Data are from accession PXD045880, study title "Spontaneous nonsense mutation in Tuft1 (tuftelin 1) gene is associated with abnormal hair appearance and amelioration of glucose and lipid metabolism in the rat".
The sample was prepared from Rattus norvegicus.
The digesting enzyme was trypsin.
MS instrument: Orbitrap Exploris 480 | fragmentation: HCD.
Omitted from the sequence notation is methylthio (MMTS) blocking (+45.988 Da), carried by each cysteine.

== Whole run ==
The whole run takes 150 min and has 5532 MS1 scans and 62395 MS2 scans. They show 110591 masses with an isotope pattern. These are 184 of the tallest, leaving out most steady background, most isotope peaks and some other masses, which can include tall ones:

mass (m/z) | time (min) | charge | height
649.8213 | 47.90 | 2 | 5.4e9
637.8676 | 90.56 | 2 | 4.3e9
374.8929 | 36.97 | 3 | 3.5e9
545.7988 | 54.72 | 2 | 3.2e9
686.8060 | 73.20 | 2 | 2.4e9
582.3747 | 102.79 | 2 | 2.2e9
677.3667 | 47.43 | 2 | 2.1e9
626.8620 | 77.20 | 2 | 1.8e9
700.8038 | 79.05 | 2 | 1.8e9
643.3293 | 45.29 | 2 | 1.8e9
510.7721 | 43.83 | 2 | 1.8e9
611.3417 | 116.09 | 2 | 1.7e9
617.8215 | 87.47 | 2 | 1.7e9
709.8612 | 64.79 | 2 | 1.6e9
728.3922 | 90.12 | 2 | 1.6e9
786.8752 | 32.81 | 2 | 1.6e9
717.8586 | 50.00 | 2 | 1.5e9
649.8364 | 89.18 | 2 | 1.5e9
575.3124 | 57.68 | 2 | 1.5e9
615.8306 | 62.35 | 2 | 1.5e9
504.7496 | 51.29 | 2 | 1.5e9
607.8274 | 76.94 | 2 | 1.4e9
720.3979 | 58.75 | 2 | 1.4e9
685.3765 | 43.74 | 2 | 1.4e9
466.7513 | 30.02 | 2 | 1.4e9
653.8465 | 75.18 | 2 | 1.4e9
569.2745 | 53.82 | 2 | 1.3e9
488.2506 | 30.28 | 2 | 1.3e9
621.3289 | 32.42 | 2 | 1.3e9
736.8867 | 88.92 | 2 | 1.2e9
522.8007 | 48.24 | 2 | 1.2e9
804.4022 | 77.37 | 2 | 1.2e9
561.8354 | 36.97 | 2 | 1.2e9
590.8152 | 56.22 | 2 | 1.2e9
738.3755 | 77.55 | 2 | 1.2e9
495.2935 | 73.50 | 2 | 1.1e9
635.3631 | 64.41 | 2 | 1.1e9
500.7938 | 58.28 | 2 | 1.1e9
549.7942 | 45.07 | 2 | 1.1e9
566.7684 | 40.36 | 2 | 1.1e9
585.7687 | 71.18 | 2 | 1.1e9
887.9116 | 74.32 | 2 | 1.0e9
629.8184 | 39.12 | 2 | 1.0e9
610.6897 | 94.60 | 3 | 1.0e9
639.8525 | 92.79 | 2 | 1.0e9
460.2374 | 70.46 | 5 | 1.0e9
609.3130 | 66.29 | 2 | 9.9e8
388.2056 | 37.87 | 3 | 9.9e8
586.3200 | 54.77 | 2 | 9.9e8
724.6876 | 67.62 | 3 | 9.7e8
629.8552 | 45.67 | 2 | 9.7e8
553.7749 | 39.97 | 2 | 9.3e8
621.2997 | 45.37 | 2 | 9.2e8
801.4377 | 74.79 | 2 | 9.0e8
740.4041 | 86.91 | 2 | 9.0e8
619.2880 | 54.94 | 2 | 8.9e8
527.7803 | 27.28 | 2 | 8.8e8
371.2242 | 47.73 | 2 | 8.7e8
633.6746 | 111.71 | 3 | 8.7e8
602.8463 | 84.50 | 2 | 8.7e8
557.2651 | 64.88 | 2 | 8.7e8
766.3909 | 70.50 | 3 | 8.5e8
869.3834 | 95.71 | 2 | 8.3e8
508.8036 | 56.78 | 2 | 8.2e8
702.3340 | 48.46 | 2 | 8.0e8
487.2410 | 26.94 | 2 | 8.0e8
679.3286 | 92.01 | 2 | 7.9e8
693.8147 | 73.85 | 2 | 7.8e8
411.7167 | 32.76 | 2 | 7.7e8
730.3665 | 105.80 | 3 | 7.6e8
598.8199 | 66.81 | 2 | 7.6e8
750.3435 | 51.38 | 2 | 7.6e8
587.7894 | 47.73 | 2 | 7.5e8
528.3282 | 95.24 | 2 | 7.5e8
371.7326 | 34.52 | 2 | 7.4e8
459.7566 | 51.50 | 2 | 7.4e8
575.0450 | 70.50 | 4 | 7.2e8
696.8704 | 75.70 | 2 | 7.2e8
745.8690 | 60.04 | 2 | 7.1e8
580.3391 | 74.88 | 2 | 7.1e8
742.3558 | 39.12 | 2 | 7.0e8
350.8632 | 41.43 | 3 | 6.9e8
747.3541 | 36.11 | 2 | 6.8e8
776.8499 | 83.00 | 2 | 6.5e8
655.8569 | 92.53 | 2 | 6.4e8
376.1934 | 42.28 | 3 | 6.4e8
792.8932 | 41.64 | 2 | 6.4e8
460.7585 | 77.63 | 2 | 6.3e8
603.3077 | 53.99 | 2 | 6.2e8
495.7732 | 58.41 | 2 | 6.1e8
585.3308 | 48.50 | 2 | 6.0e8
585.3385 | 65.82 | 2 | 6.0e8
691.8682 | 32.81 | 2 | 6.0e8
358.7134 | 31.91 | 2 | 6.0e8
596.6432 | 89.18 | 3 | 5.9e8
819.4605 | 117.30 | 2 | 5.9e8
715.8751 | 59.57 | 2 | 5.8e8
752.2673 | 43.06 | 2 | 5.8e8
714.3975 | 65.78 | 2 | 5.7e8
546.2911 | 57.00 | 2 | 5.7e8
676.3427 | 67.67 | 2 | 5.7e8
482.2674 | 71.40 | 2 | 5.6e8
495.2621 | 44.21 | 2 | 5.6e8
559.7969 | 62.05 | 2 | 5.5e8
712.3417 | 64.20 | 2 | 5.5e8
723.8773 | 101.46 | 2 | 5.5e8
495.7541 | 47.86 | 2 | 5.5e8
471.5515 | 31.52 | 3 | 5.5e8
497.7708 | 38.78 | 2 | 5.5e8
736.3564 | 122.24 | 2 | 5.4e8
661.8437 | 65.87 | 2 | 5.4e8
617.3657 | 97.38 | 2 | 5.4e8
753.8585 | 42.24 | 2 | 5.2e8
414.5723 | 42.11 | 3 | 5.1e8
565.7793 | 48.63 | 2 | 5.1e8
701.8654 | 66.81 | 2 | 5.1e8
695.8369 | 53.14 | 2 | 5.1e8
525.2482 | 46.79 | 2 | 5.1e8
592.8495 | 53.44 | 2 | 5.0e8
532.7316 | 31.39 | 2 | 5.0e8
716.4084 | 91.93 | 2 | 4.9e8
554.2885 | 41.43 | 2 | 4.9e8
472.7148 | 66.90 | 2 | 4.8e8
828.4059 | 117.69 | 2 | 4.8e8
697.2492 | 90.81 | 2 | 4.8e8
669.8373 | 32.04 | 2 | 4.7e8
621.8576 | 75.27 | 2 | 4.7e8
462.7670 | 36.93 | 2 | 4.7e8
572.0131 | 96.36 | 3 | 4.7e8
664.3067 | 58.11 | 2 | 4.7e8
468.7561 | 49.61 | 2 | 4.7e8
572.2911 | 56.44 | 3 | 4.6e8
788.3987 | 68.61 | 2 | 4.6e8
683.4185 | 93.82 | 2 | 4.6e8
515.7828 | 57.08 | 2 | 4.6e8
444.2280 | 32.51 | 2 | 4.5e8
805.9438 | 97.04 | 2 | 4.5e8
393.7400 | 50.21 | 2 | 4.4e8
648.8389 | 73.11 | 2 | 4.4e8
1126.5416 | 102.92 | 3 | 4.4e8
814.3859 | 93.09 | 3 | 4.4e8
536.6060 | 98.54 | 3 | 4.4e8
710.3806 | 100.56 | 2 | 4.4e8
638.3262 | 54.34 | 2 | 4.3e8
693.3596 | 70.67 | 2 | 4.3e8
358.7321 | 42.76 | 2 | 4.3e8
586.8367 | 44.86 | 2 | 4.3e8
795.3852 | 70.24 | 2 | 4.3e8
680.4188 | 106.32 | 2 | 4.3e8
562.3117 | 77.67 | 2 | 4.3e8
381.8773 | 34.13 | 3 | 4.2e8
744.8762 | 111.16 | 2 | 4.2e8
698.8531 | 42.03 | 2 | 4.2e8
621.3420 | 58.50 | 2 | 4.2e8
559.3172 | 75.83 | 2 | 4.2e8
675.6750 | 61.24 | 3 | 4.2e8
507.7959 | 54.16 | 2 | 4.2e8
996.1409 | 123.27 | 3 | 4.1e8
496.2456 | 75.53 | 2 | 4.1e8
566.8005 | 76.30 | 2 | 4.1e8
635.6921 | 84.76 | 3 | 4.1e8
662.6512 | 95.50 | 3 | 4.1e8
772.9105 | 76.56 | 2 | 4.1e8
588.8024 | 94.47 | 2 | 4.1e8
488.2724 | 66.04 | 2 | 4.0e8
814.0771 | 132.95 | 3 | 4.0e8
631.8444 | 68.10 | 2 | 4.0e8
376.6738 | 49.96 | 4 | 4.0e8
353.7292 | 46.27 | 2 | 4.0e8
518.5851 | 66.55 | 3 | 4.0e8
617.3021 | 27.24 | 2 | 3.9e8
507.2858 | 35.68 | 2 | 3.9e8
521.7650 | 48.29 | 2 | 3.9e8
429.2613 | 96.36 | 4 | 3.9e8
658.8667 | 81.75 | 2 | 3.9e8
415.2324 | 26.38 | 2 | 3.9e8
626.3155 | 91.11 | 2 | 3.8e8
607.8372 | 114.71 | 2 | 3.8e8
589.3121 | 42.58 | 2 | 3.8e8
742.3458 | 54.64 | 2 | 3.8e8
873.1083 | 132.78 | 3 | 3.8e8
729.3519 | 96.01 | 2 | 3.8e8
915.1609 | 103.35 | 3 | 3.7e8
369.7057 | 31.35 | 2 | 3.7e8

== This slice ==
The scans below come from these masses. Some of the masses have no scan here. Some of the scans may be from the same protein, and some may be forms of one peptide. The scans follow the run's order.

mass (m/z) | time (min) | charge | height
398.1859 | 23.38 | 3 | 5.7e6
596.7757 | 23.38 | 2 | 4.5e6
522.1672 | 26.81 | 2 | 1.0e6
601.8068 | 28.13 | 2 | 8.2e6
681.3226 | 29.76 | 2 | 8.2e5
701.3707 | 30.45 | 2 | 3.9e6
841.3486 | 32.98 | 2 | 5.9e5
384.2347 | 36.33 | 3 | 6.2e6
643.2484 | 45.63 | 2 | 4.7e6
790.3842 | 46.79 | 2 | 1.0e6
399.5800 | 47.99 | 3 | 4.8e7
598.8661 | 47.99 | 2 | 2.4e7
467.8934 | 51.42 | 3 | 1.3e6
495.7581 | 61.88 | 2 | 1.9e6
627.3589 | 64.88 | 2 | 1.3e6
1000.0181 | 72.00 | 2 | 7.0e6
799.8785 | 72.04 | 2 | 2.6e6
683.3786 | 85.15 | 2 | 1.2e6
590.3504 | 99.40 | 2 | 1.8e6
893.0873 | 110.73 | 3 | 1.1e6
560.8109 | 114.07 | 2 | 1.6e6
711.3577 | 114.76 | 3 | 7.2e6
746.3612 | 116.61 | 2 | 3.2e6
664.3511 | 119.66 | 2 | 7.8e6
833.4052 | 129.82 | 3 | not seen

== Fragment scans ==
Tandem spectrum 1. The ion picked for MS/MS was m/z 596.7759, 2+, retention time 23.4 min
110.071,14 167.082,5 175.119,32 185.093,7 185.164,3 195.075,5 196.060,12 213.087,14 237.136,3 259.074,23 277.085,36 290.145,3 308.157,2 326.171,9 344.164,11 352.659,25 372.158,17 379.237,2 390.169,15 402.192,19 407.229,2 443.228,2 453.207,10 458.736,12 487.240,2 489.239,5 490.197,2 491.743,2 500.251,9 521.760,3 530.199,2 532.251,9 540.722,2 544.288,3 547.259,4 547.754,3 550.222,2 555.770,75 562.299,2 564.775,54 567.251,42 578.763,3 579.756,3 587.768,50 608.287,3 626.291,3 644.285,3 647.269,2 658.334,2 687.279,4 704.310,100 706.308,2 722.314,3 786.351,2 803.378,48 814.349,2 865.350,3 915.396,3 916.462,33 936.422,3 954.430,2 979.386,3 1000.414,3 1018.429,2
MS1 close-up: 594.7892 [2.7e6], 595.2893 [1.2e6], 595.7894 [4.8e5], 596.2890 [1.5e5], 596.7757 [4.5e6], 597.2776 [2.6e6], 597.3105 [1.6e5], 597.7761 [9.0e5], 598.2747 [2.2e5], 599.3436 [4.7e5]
Matches:
1. EM(+15.99)IVHNYDR, 0.99
From: Microsomal triglyceride transfer protein large subunit (Mttp, D4A1W8)
Fragment ions:
mz,ion
110.071,imm(H)
175.119,y1
213.087,b2-CH4SO
237.136,internal VH
259.074,b2-H2O
277.085,b2
290.145,y2
326.171,b3-CH4SO
352.659,y5²⁺
372.158,b3-H2O
390.169,b3
402.192,y6²⁺
453.207,y3
458.736,y7²⁺
489.239,b4
500.251,y8-CH4SO²⁺
530.199,internal HNYD
532.251,y8²⁺
550.222,y4-NH3
562.299,b5-CH4SO
564.775,p-CH4SO²⁺
567.251,y4
587.768,p-H2O²⁺
608.287,b5-H2O
626.291,b5
687.279,y5-NH3
704.310,y5
786.351,y6-NH3
803.378,y6
916.462,y7
954.430,b8-CH4SO
1000.414,b8-H2O
1018.429,b8

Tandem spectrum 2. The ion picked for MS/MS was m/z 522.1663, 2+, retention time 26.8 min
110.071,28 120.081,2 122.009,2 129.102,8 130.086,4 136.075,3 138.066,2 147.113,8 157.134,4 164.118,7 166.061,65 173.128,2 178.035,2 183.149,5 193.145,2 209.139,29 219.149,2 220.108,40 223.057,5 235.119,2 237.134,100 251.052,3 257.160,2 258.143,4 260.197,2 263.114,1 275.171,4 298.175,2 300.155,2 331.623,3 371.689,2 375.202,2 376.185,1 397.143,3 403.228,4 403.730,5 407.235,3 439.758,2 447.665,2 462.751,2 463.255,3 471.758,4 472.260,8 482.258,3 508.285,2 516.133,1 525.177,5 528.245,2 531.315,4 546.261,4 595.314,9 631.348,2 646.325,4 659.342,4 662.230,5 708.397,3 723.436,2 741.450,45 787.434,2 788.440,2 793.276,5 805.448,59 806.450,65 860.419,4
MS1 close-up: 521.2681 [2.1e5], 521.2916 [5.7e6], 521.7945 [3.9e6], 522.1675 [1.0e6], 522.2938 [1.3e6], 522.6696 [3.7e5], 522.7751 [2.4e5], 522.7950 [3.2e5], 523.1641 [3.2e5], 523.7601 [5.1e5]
Matches:
1. CTMHCNDK, 0.90
From: Protein FAM136A (Fam136a, B0BN94)
Fragment ions:
mz,ion
110.071,imm(H)
122.009,a1
129.102,y1-H2O
130.086,y1-NH3
147.113,y1
223.057,a2
251.052,b2
331.623,y5²⁺
376.185,y3
397.143,y6²⁺
447.665,y7²⁺
525.177,y4
793.276,y6

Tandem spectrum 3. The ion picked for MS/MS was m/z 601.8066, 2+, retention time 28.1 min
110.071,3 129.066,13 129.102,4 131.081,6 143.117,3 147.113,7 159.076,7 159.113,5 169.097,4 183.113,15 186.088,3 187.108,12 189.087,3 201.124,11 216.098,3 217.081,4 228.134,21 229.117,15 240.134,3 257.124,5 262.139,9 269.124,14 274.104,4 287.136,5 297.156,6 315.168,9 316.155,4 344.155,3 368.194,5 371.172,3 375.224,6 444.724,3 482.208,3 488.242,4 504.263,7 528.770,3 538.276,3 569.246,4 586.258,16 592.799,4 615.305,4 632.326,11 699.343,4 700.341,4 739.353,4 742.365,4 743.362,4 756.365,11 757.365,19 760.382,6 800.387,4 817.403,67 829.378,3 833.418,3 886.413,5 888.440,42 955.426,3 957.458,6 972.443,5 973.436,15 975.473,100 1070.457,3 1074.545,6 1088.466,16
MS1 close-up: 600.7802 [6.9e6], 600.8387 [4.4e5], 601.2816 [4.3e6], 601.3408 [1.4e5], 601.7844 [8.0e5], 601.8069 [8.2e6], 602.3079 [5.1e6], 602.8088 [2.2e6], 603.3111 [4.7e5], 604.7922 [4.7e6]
Matches:
1. GAVSAGQQELDK, 0.99
From: Methionine aminopeptidase 2 (Metap2, P38062)
Fragment ions:
mz,ion
129.066,b2
129.102,y1-H2O
131.081,internal SA-CO
147.113,y1
159.076,internal SA
159.113,internal VS-CO
169.097,internal VS-H2O
186.088,internal GQ
187.108,internal VS
201.124,internal LD-CO
216.098,internal SAG
228.134,b3
229.117,internal LD
257.124,internal QQ
262.139,y2
297.156,b4-H2O
315.168,b4
344.155,internal SAGQ
368.194,b5-H2O
375.224,y3
444.724,y8²⁺
488.242,y9²⁺
504.263,y4
528.770,y10-H2O²⁺
592.799,p-H2O²⁺
632.326,y5
699.343,b8
742.365,y6-H2O
743.362,y6-NH3
760.382,y6
817.403,y7
888.440,y8
957.458,y9-H2O
975.473,y9
1074.545,y10

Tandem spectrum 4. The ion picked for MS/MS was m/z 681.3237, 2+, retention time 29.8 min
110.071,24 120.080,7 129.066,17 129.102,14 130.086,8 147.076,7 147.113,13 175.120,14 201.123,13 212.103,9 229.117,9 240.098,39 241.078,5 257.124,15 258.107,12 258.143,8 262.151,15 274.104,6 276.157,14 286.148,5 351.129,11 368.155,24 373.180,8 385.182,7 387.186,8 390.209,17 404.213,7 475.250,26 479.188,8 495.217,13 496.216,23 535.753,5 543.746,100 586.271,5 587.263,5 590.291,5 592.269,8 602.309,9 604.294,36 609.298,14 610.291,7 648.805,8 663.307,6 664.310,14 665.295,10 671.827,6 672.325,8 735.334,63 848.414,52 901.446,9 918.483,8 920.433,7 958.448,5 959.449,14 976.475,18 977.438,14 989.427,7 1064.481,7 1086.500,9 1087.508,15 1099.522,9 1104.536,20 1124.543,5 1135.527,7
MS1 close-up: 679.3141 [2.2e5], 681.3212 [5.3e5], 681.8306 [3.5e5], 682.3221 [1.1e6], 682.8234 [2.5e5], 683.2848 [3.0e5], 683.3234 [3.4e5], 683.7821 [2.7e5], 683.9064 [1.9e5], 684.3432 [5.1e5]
Matches:
1. EQQQLMEAQEK, 0.99
From: Guanylate binding protein family member 6 (Abcg3, A0A8I6A0D0)
Fragment ions:
mz,ion
129.102,y1-H2O
130.086,y1-NH3
147.113,y1
240.098,b2-H2O
241.078,b2-NH3
257.124,internal QQ
258.107,b2
258.143,y2-H2O
276.157,y2
368.155,b3-H2O
385.182,internal QQQ
387.186,y3-NH3
404.213,y3
475.250,y4
496.216,b4-H2O
587.263,y5-NH3
604.294,y5
609.298,b5-H2O
610.291,b5-NH3
672.325,p-H2O²⁺
735.334,y6
848.414,y7
959.449,y8-NH3
976.475,y8
1086.500,b9
1087.508,y9-NH3
1104.536,y9

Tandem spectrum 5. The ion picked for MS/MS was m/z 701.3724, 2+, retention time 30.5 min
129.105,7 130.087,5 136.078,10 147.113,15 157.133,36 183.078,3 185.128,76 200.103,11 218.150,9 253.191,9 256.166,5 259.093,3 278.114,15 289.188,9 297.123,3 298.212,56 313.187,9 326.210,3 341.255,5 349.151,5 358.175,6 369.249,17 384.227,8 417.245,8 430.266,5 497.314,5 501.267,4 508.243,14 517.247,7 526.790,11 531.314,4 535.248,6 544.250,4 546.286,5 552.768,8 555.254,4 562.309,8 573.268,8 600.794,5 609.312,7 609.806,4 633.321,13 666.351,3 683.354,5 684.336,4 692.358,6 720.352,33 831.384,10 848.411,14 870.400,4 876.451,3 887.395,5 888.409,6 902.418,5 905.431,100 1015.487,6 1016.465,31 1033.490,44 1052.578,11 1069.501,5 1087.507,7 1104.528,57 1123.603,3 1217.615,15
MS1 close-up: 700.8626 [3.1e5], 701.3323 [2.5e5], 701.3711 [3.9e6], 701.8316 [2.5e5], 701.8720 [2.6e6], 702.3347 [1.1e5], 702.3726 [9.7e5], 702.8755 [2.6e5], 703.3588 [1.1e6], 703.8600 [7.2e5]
Matches:
1. ALLAQGQSSEQAAK, 0.99
From: Protein deacetylase HDAC6 (Hdac6, A0A8I6GM68)
Fragment ions:
mz,ion
130.087,y1-NH3
147.113,y1
157.133,a2
185.128,b2
200.103,internal AQ
218.150,y2
289.188,y3
298.212,b3
313.187,internal LAQ
341.255,a4
369.249,b4
417.245,y4
508.243,y10-H2O²⁺
517.247,y10²⁺
544.250,y11-NH3²⁺
546.286,y5
552.768,y11²⁺
600.794,y12-NH3²⁺
609.312,y12²⁺
633.321,y6
692.358,p-H2O²⁺
720.352,y7
831.384,y8-NH3
848.411,y8
888.409,y9-NH3
905.431,y9
1015.487,y10-H2O
1016.465,y10-NH3
1033.490,y10
1087.507,y11-NH3
1104.528,y11
1217.615,y12

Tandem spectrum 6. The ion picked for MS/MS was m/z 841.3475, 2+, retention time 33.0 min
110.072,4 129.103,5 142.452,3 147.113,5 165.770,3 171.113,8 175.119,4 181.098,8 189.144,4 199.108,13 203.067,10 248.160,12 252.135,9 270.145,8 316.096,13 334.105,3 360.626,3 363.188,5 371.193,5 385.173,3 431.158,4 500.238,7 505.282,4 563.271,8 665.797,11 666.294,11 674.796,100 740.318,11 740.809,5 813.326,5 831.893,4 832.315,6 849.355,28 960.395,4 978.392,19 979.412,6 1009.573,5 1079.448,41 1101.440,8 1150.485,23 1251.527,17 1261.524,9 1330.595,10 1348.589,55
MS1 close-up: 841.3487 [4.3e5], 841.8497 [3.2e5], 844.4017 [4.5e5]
Matches:
1. DSMPTATEGNDEADTK, 0.99
From: Selenocysteine-specific elongation factor (Eefsec, A0A8I6AN39)
Fragment ions:
mz,ion
129.103,y1-H2O
147.113,y1
171.113,internal PT-CO
181.098,internal PT-H2O
199.108,internal PT
203.067,b2
248.160,y2
252.135,internal PTA-H2O
270.145,internal PTA
316.096,b3-H2O
334.105,b3
363.188,y3
371.193,internal PTAT
431.158,b4
500.238,internal PTATE
563.271,y5
665.797,y13-H2O²⁺
666.294,y13-NH3²⁺
674.796,y13²⁺
740.318,y14²⁺
832.315,y8-NH3
849.355,y8
960.395,y9-H2O
978.392,y9
1079.448,y10
1150.485,y11
1251.527,y12
1330.595,y13-H2O
1348.589,y13

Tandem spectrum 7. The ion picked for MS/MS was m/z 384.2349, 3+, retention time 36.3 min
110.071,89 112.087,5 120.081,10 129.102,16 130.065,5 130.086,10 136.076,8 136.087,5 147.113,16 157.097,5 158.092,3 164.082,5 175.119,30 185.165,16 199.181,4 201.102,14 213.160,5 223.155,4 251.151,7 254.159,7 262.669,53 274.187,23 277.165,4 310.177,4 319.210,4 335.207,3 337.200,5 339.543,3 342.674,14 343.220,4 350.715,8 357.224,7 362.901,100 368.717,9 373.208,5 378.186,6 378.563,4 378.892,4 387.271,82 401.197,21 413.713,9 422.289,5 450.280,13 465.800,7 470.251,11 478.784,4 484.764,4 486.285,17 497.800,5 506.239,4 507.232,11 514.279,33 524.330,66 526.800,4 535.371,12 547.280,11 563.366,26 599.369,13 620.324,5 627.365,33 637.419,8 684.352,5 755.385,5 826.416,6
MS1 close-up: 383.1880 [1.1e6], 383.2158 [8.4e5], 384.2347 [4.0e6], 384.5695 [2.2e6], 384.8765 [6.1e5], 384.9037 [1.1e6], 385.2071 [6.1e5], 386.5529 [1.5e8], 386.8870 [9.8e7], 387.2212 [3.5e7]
Matches:
1. RPM(+15.99)LLHLVR, 0.99
From: Microsomal triglyceride transfer protein large subunit (Mttp, D4A1W8)
Fragment ions:
mz,ion
110.071,imm(H)
112.087,imm(R-NH3)
158.092,y1-NH3
175.119,y1
185.165,internal LV-CO
201.102,b3²⁺
213.160,internal LV
223.155,internal LH-CO
251.151,internal LH
254.159,b2
262.669,y4²⁺
274.187,y2
319.210,y5²⁺
337.200,b3-CH4SO
362.901,p-CH4SO³⁺
378.563,p-NH3³⁺
387.271,y3
401.197,b3
450.280,b4-CH4SO
465.800,y8-CH4SO²⁺
486.285,a4
497.800,y8²⁺
514.279,b4
524.330,y4
563.366,b5-CH4SO
599.369,a5
627.365,b5
637.419,y5

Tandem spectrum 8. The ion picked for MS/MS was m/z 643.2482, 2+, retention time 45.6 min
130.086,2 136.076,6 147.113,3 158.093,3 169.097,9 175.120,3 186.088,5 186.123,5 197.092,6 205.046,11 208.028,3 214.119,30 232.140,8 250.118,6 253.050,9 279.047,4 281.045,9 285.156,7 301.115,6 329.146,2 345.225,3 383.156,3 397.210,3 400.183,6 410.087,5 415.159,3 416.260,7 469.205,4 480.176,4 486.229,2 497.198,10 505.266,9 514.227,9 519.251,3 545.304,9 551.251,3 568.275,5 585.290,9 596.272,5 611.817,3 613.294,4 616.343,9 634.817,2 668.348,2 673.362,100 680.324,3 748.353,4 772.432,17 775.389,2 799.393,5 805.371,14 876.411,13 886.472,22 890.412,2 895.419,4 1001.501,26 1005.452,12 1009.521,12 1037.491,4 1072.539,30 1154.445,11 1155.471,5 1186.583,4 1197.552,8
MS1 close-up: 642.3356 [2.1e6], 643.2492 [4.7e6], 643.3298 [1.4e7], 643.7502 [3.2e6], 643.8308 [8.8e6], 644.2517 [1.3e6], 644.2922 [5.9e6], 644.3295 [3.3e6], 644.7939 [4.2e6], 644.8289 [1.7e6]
Matches:
1. MCEAGYSTSYK, 0.99
From: Cathepsin B (Ctsb, P00787)
Fragment ions:
mz,ion
130.086,y1-NH3
136.076,imm(Y)
147.113,y1
253.050,a2
281.045,b2
397.210,y3
410.087,b3
585.290,y5
748.353,y6
805.371,y7
876.411,y8
1005.452,y9
1154.445,y10
Likely co-fragmented peptide: VNADNVGAEALGR/2 at m/z 643.33, with y1 175.120, b2 214.119, y2 232.140, b3 285.156, y3 345.225, b4 400.183, y4 416.260, b5 514.227, y5 545.304, b6 613.294, y6 616.343, y7 673.362, y8 772.432, y9 886.472, y10 1001.501, y11 1072.539, y12 1186.583

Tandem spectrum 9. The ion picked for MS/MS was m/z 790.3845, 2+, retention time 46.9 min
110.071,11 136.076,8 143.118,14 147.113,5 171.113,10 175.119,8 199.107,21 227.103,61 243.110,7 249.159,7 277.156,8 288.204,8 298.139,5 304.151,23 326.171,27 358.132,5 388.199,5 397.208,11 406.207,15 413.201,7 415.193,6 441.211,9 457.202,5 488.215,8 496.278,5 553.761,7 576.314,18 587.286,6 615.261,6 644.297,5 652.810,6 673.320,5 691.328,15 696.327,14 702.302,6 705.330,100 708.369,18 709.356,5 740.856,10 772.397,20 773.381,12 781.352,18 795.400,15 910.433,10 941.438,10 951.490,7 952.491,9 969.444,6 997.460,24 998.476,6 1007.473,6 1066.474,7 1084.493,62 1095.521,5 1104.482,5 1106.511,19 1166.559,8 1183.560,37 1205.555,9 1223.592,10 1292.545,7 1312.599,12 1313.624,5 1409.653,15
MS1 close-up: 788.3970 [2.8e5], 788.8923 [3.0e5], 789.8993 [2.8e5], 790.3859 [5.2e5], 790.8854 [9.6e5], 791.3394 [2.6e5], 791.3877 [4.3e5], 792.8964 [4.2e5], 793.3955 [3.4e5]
Matches:
1. VAPEVSSDSPGLHPTS, 0.99
From: Mitochondrial tRNA-specific 2-thiouridylase 1 (Trmu, B1WC37)
Fragment ions:
mz,ion
110.071,imm(H)
143.118,a2
171.113,b2
199.107,internal PT
227.103,internal PE
298.139,internal APE
304.151,y3
326.171,internal PEV
397.208,b4
413.201,internal PEVS
441.211,y4
496.278,b5
615.261,internal PEVSSD
696.327,y14-H2O²⁺
705.330,y14²⁺
708.369,y7
740.856,y15²⁺
795.400,y8
910.433,y9
969.444,b10
997.460,y10
1066.474,y11-H2O
1084.493,y11
1183.560,y12
1312.599,y13
1409.653,y14

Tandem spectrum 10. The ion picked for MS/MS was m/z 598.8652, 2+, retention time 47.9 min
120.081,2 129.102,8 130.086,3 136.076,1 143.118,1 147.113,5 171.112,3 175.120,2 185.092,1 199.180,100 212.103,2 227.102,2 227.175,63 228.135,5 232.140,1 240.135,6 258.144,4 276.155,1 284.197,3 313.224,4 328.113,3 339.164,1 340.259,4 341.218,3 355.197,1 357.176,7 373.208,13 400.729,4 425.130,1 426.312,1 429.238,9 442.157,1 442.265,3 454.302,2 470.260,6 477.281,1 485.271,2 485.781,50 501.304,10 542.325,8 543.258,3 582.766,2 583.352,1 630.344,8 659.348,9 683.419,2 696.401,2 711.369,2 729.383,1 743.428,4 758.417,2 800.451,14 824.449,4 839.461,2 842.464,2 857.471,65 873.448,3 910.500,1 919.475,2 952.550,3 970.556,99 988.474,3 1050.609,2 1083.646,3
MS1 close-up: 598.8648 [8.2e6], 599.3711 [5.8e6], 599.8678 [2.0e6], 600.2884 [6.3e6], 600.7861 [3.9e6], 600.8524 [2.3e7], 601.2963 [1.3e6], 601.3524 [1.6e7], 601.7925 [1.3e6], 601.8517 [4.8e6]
Matches:
1. LILGGLEKPEK, 0.99
From: Microsomal triglyceride transfer protein large subunit (Mttp, D4A1W8)
Fragment ions:
mz,ion
129.102,y1-H2O
130.086,y1-NH3
143.118,internal LG-CO
147.113,y1
171.112,internal LG
199.180,a2
227.102,internal PE
227.175,b2
228.135,internal LGG
258.144,y2-H2O
276.155,y2
284.197,internal ILG
340.259,b3
341.218,internal ILGG
355.197,y3-H2O
357.176,internal GGLE
373.208,y3
400.729,y7²⁺
429.238,y8²⁺
454.302,b5
485.781,y9²⁺
501.304,y4
542.325,y10²⁺
630.344,y5
743.428,y6
800.451,y7
839.461,y8-H2O
857.471,y8
952.550,y9-H2O
970.556,y9
1050.609,b10
1083.646,y10

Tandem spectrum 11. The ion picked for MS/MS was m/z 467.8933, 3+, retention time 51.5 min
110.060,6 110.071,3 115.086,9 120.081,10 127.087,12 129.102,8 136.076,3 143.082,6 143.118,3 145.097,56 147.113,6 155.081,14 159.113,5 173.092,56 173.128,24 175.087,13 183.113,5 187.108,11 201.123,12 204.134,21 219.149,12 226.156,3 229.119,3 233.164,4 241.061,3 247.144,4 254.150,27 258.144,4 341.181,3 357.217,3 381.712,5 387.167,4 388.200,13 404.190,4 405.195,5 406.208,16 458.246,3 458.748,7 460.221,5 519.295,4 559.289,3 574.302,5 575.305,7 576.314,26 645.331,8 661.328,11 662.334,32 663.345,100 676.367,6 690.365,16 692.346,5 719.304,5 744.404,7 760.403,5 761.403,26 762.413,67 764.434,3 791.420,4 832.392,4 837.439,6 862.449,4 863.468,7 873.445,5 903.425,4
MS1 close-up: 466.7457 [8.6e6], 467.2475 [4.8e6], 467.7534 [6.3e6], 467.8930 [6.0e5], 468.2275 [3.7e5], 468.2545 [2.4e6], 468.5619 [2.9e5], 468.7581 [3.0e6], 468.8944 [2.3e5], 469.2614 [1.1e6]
Matches:
1. AAGAVEALCAGHTGK, 0.90
From: Protein phosphatase 6, regulatory subunit 2 (Ppp6r2, A0A0G2JV49)
Fragment ions:
mz,ion
110.071,imm(H)
115.086,a2
129.102,y1-H2O
143.082,b2
147.113,y1
187.108,y2-NH3
204.134,y2
719.304,y7
832.392,y8
903.425,y9

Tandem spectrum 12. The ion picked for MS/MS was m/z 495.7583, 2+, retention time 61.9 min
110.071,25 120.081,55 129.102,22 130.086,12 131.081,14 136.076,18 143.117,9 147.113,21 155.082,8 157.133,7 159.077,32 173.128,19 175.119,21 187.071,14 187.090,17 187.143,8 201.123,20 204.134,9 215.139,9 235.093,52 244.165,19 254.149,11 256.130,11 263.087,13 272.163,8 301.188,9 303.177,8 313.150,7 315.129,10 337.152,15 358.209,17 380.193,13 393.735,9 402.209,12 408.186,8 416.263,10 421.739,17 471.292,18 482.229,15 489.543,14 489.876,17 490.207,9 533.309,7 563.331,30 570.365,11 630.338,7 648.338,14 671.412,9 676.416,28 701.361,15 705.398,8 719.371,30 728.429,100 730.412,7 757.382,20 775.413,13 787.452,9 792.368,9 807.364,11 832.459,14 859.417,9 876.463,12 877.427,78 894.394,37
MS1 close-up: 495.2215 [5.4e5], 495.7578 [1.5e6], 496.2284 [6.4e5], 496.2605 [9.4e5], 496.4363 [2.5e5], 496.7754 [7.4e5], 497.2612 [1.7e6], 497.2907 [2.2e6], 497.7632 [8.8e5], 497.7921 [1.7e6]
Matches:
1. LCGTVLGGPK, 0.99
From: a variant or close relative of Cathepsin B (Ctsb, P00787)
Fragment ions:
mz,ion
129.102,y1-H2O
130.086,y1-NH3
147.113,y1
235.093,a2
244.165,y2
263.087,b2
301.188,y3
358.209,y4
471.292,y5
570.365,y6
671.412,y7
728.429,y8
859.417,y9-H2O
877.427,y9

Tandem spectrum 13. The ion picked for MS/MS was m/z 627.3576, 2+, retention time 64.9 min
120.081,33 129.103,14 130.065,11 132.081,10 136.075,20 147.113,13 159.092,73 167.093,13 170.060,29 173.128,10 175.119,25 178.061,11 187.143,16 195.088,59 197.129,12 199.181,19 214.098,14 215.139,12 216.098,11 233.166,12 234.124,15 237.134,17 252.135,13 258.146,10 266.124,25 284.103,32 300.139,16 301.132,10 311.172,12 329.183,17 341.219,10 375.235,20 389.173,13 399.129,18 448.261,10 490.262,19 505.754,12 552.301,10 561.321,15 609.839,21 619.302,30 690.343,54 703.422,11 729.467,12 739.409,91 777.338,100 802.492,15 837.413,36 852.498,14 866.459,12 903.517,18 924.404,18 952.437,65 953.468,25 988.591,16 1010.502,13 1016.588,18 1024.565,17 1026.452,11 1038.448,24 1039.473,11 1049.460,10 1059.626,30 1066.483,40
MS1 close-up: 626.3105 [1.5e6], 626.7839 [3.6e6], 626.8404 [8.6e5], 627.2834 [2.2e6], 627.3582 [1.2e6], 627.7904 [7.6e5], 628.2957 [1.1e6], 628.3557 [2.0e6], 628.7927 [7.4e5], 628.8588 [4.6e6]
Matches:
1. GHASVVAMLLQK, 0.90
From: 60 kDa lysophospholipase (Aspg, O88202)
Fragment ions:
mz,ion
129.103,y1-H2O
147.113,y1
167.093,a2
195.088,b2
258.146,y2-NH3
266.124,b3
703.422,y6
802.492,y7
866.459,b9
988.591,y9
1059.626,y10
Likely co-fragmented peptide: WNDFAEDSLR/2 at m/z 626.78, with y1 175.119, b2 301.132, y3 375.235, y4 490.262, y6 690.343, y7 837.413, y8 952.437, y9 1066.483

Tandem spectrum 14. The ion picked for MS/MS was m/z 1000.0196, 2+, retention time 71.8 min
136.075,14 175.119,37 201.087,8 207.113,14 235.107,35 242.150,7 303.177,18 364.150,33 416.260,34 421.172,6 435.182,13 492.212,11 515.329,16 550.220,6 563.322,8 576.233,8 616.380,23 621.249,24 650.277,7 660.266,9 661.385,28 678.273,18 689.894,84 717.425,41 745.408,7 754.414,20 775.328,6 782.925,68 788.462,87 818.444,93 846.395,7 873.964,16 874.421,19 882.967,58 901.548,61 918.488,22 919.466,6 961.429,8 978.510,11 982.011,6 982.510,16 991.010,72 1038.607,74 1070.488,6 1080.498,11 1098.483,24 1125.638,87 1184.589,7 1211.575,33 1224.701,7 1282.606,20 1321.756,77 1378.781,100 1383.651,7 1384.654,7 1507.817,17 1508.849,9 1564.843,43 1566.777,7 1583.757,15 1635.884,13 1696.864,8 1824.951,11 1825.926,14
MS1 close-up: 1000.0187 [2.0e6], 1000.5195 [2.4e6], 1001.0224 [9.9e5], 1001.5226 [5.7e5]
Matches:
1. YAEAGEGPVSHLATTVLQR, 0.99
From: Microsomal triglyceride transfer protein large subunit (Mttp, D4A1W8)
Fragment ions:
mz,ion
136.075,imm(Y)
175.119,y1
201.087,internal AE
207.113,a2
235.107,b2
242.150,internal LQ
303.177,y2
364.150,b3
416.260,y3
435.182,b4
492.212,b5
515.329,y4
563.322,y10²⁺
616.380,y5
621.249,b6
650.277,a7
660.266,b7-H2O
661.385,y12²⁺
678.273,b7
689.894,y13²⁺
717.425,y6
745.408,y14-H2O²⁺
754.414,y14²⁺
775.328,b8
782.925,y15²⁺
788.462,y7
818.444,y16²⁺
873.964,y17-H2O²⁺
882.967,y17²⁺
901.548,y8
918.488,y18²⁺
961.429,b10
991.010,p-H2O²⁺
1038.607,y9
1070.488,a11
1098.483,b11
1125.638,y10
1211.575,b12
1224.701,y11
1282.606,b13
1321.756,y12
1378.781,y13
1383.651,b14
1384.654,b14 M+1
1507.817,y14
1564.843,y15
1583.757,b16
1635.884,y16
1696.864,b17

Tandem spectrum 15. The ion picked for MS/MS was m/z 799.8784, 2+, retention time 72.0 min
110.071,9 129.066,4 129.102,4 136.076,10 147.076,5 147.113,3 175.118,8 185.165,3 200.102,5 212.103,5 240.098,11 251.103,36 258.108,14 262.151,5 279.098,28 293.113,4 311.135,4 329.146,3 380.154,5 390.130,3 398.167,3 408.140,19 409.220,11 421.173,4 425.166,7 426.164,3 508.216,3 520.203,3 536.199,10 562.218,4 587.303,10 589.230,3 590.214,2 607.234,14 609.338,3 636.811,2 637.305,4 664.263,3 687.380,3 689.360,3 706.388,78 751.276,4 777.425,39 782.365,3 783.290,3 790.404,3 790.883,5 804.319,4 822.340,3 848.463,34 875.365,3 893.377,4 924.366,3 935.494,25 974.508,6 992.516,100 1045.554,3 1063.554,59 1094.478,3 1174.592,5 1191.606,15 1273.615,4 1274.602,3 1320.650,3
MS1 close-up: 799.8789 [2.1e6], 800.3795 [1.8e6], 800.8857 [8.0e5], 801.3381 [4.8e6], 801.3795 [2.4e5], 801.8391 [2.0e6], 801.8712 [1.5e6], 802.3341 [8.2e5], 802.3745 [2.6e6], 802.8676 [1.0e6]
Matches:
1. DYEQAGSAAPSIFSR, 0.99
From: Musculoskeletal embryonic nuclear protein 1 (Mustn1, Q80XX4)
Fragment ions:
mz,ion
129.066,internal AG
136.076,imm(Y)
175.118,y1
200.102,internal QA
240.098,internal EQ-H2O
251.103,a2
258.108,internal EQ
262.151,y2
279.098,b2
293.113,internal YE
311.135,internal EQA-H2O
329.146,internal EQA
390.130,b3-H2O
408.140,b3
409.220,y3
421.173,internal YEQ
536.199,b4
587.303,y12-H2O²⁺
589.230,b5-H2O
590.214,b5-NH3
607.234,b5
609.338,y5
664.263,b6
689.360,y6-NH3
706.388,y6
777.425,y7
804.319,b8-H2O
848.463,y8
935.494,y9
974.508,y10-H2O
992.516,y10
1063.554,y11
1174.592,y12-NH3
1191.606,y12
1320.650,y13

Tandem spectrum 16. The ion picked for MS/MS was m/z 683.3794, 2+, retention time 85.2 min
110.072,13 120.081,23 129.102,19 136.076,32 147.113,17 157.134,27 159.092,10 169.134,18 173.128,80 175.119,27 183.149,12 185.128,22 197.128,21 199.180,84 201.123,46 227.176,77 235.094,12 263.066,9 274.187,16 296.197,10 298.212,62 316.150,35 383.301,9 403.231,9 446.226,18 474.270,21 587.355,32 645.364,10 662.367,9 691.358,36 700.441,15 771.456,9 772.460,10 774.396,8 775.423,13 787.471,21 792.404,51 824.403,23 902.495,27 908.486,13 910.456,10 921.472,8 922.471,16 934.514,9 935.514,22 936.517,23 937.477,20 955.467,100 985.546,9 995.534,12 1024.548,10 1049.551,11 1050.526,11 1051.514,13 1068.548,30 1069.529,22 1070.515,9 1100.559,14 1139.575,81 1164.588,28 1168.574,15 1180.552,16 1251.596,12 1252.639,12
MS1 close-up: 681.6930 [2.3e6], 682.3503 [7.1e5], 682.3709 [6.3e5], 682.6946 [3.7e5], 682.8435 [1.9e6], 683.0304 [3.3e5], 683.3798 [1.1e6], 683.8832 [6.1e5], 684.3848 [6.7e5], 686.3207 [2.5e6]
Matches:
1. LLAIYTGGTIGMR, 0.99
From: 60 kDa lysophospholipase (Aspg, O88202)
Fragment ions:
mz,ion
136.076,imm(Y)
157.134,internal LA-CO
175.119,y1
185.128,internal LA
199.180,a2
227.176,b2
298.212,b3
691.358,y7
774.396,y8-H2O
792.404,y8
955.467,y9
1068.548,y10
Likely co-fragmented peptide: SLDM(+15.99)DSIIAEVR/2 at m/z 682.84, with b2 201.123, y2 274.187, b3 316.150, y3 403.231, y4 474.270, y5 587.355, y6 700.441, y7 787.471, y8 902.495

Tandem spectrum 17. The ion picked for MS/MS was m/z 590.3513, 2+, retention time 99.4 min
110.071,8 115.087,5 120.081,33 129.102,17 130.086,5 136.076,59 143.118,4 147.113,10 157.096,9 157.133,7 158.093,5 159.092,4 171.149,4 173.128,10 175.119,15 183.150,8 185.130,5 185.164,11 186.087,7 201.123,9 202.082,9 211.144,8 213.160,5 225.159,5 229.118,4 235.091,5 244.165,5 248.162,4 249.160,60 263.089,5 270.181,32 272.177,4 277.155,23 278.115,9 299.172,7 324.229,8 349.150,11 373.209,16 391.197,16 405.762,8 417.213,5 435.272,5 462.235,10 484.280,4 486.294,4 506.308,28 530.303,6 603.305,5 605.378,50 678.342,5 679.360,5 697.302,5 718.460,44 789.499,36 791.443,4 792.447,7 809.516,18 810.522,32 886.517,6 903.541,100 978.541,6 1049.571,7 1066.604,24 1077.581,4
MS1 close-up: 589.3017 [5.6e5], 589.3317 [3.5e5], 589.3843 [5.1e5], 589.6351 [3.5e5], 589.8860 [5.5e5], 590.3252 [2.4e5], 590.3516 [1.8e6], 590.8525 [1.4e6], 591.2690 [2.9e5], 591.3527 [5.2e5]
Matches:
1. IYNALVAFIR, 0.99
From: Threonine--tRNA ligase, mitochondrial (Tars2, Q68FW7)
Fragment ions:
mz,ion
120.081,imm(F)
136.076,imm(Y)
157.133,internal AL-CO
158.093,y1-NH3
175.119,y1
185.130,internal AL
185.164,internal LV-CO
186.087,internal NA
213.160,internal LV
249.160,a2
277.155,b2
278.115,internal YN
299.172,internal NAL
349.150,internal YNA
391.197,b3
435.272,y3
462.235,b4
506.308,y4
605.378,y5
718.460,y6
789.499,y7
886.517,y8-NH3
903.541,y8
1049.571,y9-NH3
1066.604,y9
Likely co-fragmented peptide: GVLVPILLPEK/2 at m/z 589.38, with y1 147.113, b2 157.096, b3 270.181, y3 373.209, y4 486.294, y7 809.516

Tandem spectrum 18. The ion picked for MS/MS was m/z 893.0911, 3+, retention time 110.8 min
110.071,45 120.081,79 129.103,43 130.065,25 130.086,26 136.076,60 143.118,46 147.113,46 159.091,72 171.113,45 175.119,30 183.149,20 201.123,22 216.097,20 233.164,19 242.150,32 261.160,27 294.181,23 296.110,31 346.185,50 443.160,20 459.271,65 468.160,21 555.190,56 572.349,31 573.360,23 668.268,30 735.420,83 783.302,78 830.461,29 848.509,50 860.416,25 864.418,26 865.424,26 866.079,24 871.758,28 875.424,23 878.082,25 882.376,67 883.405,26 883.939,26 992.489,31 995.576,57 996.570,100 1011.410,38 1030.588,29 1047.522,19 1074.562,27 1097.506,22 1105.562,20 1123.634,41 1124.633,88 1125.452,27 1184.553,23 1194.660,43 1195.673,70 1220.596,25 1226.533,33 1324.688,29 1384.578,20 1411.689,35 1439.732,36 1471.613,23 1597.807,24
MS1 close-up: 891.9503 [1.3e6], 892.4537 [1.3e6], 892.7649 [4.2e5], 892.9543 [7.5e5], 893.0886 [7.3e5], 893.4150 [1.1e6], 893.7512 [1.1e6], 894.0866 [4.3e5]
Matches:
1. GLASLFQM(+15.99)QLTSGTTNEVDISGDCK, 0.90
From: Microsomal triglyceride transfer protein large subunit (Mttp, D4A1W8)
Fragment ions:
mz,ion
120.081,imm(F)
129.103,y1-H2O
130.086,y1-NH3
143.118,a2
147.113,y1
171.113,b2
242.150,b3
296.110,y2
468.160,y4
555.190,y5
668.268,y6
783.302,y7
864.418,b8
865.424,b8 M+1
882.376,y8
992.489,b9
1011.410,y9
1105.562,b10
1125.452,y10
1384.578,y13
1471.613,y14
Likely co-fragmented peptide: WGTDEAQFIYILGNR/2 at m/z 891.95, with y1 175.119, y3 346.185, y4 459.271, y5 572.349, y6 735.420, y9 1123.634, y10 1194.660

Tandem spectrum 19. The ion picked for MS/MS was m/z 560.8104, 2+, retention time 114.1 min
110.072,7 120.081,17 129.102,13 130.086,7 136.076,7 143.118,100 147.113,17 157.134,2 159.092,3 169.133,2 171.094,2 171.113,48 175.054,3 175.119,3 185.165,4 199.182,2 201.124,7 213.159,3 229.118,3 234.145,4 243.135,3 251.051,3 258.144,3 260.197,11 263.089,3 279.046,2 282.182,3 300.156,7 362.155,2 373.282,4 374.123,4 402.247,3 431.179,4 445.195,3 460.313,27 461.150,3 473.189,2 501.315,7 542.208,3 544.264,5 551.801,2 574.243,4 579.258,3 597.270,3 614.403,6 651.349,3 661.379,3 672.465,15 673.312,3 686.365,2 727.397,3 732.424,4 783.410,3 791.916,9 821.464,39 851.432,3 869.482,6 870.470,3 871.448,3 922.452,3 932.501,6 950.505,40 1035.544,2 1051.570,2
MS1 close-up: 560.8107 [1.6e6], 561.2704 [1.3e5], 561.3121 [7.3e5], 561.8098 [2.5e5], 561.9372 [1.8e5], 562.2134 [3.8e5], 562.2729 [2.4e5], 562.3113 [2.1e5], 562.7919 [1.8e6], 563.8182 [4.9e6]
Matches:
1. GLECLVSILK, 0.99
From: Brefeldin A-inhibited guanine nucleotide-exchange protein 2 (Arfgef2, Q7TSU1) (or a close relative)
Fragment ions:
mz,ion
129.102,y1-H2O
130.086,y1-NH3
143.118,a2
147.113,y1
171.113,b2
185.165,internal LV-CO
201.124,internal SI
213.159,internal LV
243.135,internal LE
251.051,internal EC-CO
260.197,y2
263.089,internal CL
279.046,internal EC
300.156,b3
362.155,internal CLV
373.282,y3
460.313,y4
551.801,p-H2O²⁺
672.465,y6
821.464,y7
932.501,y8-H2O
950.505,y8

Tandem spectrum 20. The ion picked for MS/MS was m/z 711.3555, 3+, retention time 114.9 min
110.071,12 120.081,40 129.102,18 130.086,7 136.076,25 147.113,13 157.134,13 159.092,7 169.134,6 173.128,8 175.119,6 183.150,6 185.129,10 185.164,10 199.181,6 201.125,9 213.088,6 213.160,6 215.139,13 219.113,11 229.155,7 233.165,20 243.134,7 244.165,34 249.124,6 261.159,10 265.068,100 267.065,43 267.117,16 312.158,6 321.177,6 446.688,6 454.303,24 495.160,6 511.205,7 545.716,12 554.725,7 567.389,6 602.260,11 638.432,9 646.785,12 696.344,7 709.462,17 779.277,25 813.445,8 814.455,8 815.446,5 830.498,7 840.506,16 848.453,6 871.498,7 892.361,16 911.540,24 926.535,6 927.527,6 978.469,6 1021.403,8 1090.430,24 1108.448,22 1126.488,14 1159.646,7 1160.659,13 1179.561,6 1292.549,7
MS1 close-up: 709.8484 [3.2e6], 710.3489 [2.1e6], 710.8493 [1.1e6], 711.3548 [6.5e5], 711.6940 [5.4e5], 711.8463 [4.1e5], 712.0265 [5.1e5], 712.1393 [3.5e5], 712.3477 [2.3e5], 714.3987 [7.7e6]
Matches:
1. RGTDECAIESIAMAAIPIPK, 0.99
From: Dipeptidyl peptidase 1 (Ctsc, P80067)
Fragment ions:
mz,ion
129.102,y1-H2O
130.086,y1-NH3
147.113,y1
244.165,y2
446.688,b8²⁺
454.303,y4
511.205,b9²⁺
545.716,b10-H2O²⁺
554.725,b10²⁺
567.389,y5
602.260,b11-H2O²⁺
638.432,y6
646.785,b12²⁺
709.462,y7
779.277,b7
840.506,y8
892.361,b8
911.540,y9
1021.403,b9
1090.430,b10-H2O
1108.448,b10
1292.549,b12

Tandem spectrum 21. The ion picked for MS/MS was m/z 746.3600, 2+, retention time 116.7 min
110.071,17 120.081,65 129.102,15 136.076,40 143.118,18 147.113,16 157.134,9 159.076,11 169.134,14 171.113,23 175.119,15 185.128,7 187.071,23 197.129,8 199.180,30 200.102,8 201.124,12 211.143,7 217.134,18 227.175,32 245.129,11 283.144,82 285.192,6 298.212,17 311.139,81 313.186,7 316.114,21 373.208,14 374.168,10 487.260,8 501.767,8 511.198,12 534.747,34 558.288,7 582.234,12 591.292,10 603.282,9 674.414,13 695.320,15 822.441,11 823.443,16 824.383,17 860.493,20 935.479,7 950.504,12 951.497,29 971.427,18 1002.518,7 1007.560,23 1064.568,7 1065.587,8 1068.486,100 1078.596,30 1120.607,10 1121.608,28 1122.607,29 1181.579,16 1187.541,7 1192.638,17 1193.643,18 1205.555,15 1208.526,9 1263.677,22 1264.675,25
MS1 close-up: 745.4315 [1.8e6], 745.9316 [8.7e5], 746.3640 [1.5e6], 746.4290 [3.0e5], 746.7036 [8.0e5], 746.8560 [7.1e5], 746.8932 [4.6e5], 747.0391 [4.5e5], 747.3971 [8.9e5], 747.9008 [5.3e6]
Matches:
1. YFLPFELACQSK, 0.99
From: Brefeldin A-inhibited guanine nucleotide-exchange protein 2 (Arfgef2, Q7TSU1) (or a close relative)
Fragment ions:
mz,ion
120.081,imm(F)
129.102,y1-H2O
136.076,imm(Y)
147.113,y1
283.144,a2
311.139,b2
374.168,internal PFE
511.198,y4
534.747,y9²⁺
558.288,internal PFELA
582.234,y5
591.292,y10²⁺
695.320,y6
971.427,y8
1068.486,y9
1181.579,y10

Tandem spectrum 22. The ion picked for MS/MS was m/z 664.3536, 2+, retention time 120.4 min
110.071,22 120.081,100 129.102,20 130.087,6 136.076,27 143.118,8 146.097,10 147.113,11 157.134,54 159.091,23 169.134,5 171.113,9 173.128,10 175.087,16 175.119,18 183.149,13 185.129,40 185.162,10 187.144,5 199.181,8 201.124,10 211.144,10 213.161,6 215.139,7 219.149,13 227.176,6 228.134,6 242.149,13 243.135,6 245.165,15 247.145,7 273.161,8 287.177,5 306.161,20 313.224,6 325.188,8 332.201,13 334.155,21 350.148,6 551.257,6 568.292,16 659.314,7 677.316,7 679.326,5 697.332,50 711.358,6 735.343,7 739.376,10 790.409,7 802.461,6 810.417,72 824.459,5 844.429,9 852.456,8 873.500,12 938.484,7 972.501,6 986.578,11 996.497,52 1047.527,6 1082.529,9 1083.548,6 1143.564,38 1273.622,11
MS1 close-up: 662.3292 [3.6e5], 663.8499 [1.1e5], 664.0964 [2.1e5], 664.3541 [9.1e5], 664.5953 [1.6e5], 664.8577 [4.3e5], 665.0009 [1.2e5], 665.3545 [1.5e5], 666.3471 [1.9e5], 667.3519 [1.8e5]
Matches:
1. AIFWIEYVMR, 0.90
From: UDP-glucuronosyltransferase 2B37 (Ugt2b37, P19488)
Fragment ions:
mz,ion
120.081,imm(F)
136.076,imm(Y)
157.134,a2
159.091,imm(W)
175.119,y1
185.129,b2
215.139,internal IE-CO
243.135,internal IE
306.161,y2
332.201,b3
334.155,internal FW
568.292,y4
679.326,y5-H2O
697.332,y5
810.417,y6
996.497,y7
1143.564,y8

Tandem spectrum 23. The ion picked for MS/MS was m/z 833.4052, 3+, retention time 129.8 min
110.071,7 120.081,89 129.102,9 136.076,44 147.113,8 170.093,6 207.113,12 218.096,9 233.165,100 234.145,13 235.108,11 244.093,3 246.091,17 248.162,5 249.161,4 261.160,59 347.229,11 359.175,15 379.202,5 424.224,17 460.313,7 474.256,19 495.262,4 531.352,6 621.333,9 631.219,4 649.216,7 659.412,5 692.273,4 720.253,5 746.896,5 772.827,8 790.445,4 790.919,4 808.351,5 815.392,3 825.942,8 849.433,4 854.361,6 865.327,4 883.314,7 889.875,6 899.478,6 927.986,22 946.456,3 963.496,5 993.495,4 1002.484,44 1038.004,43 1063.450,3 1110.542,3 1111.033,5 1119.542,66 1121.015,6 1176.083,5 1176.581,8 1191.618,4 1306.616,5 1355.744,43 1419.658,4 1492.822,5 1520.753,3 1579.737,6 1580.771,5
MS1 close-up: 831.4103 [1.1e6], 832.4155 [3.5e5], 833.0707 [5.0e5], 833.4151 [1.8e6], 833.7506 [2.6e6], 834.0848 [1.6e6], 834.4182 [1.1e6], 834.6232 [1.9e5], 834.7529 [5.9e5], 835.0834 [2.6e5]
Matches:
1. FLYACGFASHPDEELLQALLSK, 0.99
From: Microsomal triglyceride transfer protein large subunit (Mttp, D4A1W8)
Fragment ions:
mz,ion
110.071,imm(H)
120.081,imm(F)
129.102,y1-H2O
136.076,imm(Y)
147.113,y1
207.113,internal YA-CO
233.165,a2
234.145,y2
235.108,internal YA
261.160,b2
347.229,y3
424.224,b3
460.313,y4
495.262,b4
531.352,y5
621.333,y11-NH3²⁺
659.412,y6
746.896,y13²⁺
825.942,y15²⁺
899.478,y16²⁺
927.986,y17²⁺
993.495,y18-H2O²⁺
1002.484,y18²⁺
1038.004,y19²⁺
1110.542,y20-H2O²⁺
1111.033,y20-NH3²⁺
1119.542,y20²⁺
1176.083,y21²⁺
1176.581,y21²⁺ M+1
1355.744,y12
1492.822,y13

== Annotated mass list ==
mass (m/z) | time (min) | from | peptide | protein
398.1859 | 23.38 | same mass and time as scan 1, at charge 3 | EM(+15.99)IVHNYDR | Mttp
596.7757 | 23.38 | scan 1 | EM(+15.99)IVHNYDR | Mttp
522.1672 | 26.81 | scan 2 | CTMHCNDK | Fam136a
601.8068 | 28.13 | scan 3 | GAVSAGQQELDK | Metap2
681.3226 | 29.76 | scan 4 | EQQQLMEAQEK | Abcg3
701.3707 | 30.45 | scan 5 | ALLAQGQSSEQAAK | Hdac6
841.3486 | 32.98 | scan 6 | DSMPTATEGNDEADTK | Eefsec
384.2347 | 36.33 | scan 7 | RPM(+15.99)LLHLVR | Mttp
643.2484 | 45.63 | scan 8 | MCEAGYSTSYK | Ctsb
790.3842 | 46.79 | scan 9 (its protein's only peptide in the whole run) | VAPEVSSDSPGLHPTS | Trmu (rests on one peptide)
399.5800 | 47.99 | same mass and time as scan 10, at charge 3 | LILGGLEKPEK | Mttp
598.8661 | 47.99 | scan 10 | LILGGLEKPEK | Mttp
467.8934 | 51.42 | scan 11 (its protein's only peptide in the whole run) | AAGAVEALCAGHTGK | Ppp6r2 (rests on one peptide)
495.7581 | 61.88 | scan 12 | LCGTVLGGPK | a variant or close relative of Ctsb
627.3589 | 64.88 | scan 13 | GHASVVAMLLQK | Aspg
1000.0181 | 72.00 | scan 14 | YAEAGEGPVSHLATTVLQR | Mttp
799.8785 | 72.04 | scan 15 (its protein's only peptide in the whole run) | DYEQAGSAAPSIFSR | Mustn1 (rests on one peptide)
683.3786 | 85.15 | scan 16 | LLAIYTGGTIGMR | Aspg
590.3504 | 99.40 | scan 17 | IYNALVAFIR | Tars2
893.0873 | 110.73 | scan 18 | GLASLFQM(+15.99)QLTSGTTNEVDISGDCK | Mttp
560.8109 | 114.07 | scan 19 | GLECLVSILK | Arfgef2 (or a close relative)
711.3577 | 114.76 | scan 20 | RGTDECAIESIAMAAIPIPK | Ctsc
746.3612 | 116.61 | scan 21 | YFLPFELACQSK | Arfgef2 (or a close relative)
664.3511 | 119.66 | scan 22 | AIFWIEYVMR | Ugt2b37
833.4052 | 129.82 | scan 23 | FLYACGFASHPDEELLQALLSK | Mttp

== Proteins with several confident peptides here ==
- Scans 1, 7, 10, 14, 18 and 23: 6 peptides of Microsomal triglyceride transfer protein large subunit (Mttp, D4A1W8). These scans cover residues 121-129, 151-175, 393-414, 456-466, 492-510 and 599-607 of its 896 residues.
- Scans 8 and 12: 2 peptides of Cathepsin B (Ctsb, P00787) or of its close relatives.
- Scans 13 and 16: 2 peptides of 60 kDa lysophospholipase (Aspg, O88202). These scans cover residues 11-23 and 442-453 of its 564 residues.
- Scans 19 and 21: 2 peptides of Brefeldin A-inhibited guanine nucleotide-exchange protein 2 (Arfgef2, Q7TSU1). These scans cover residues 68-79 and 570-579 of its 1791 residues. Each could also come from a close relative.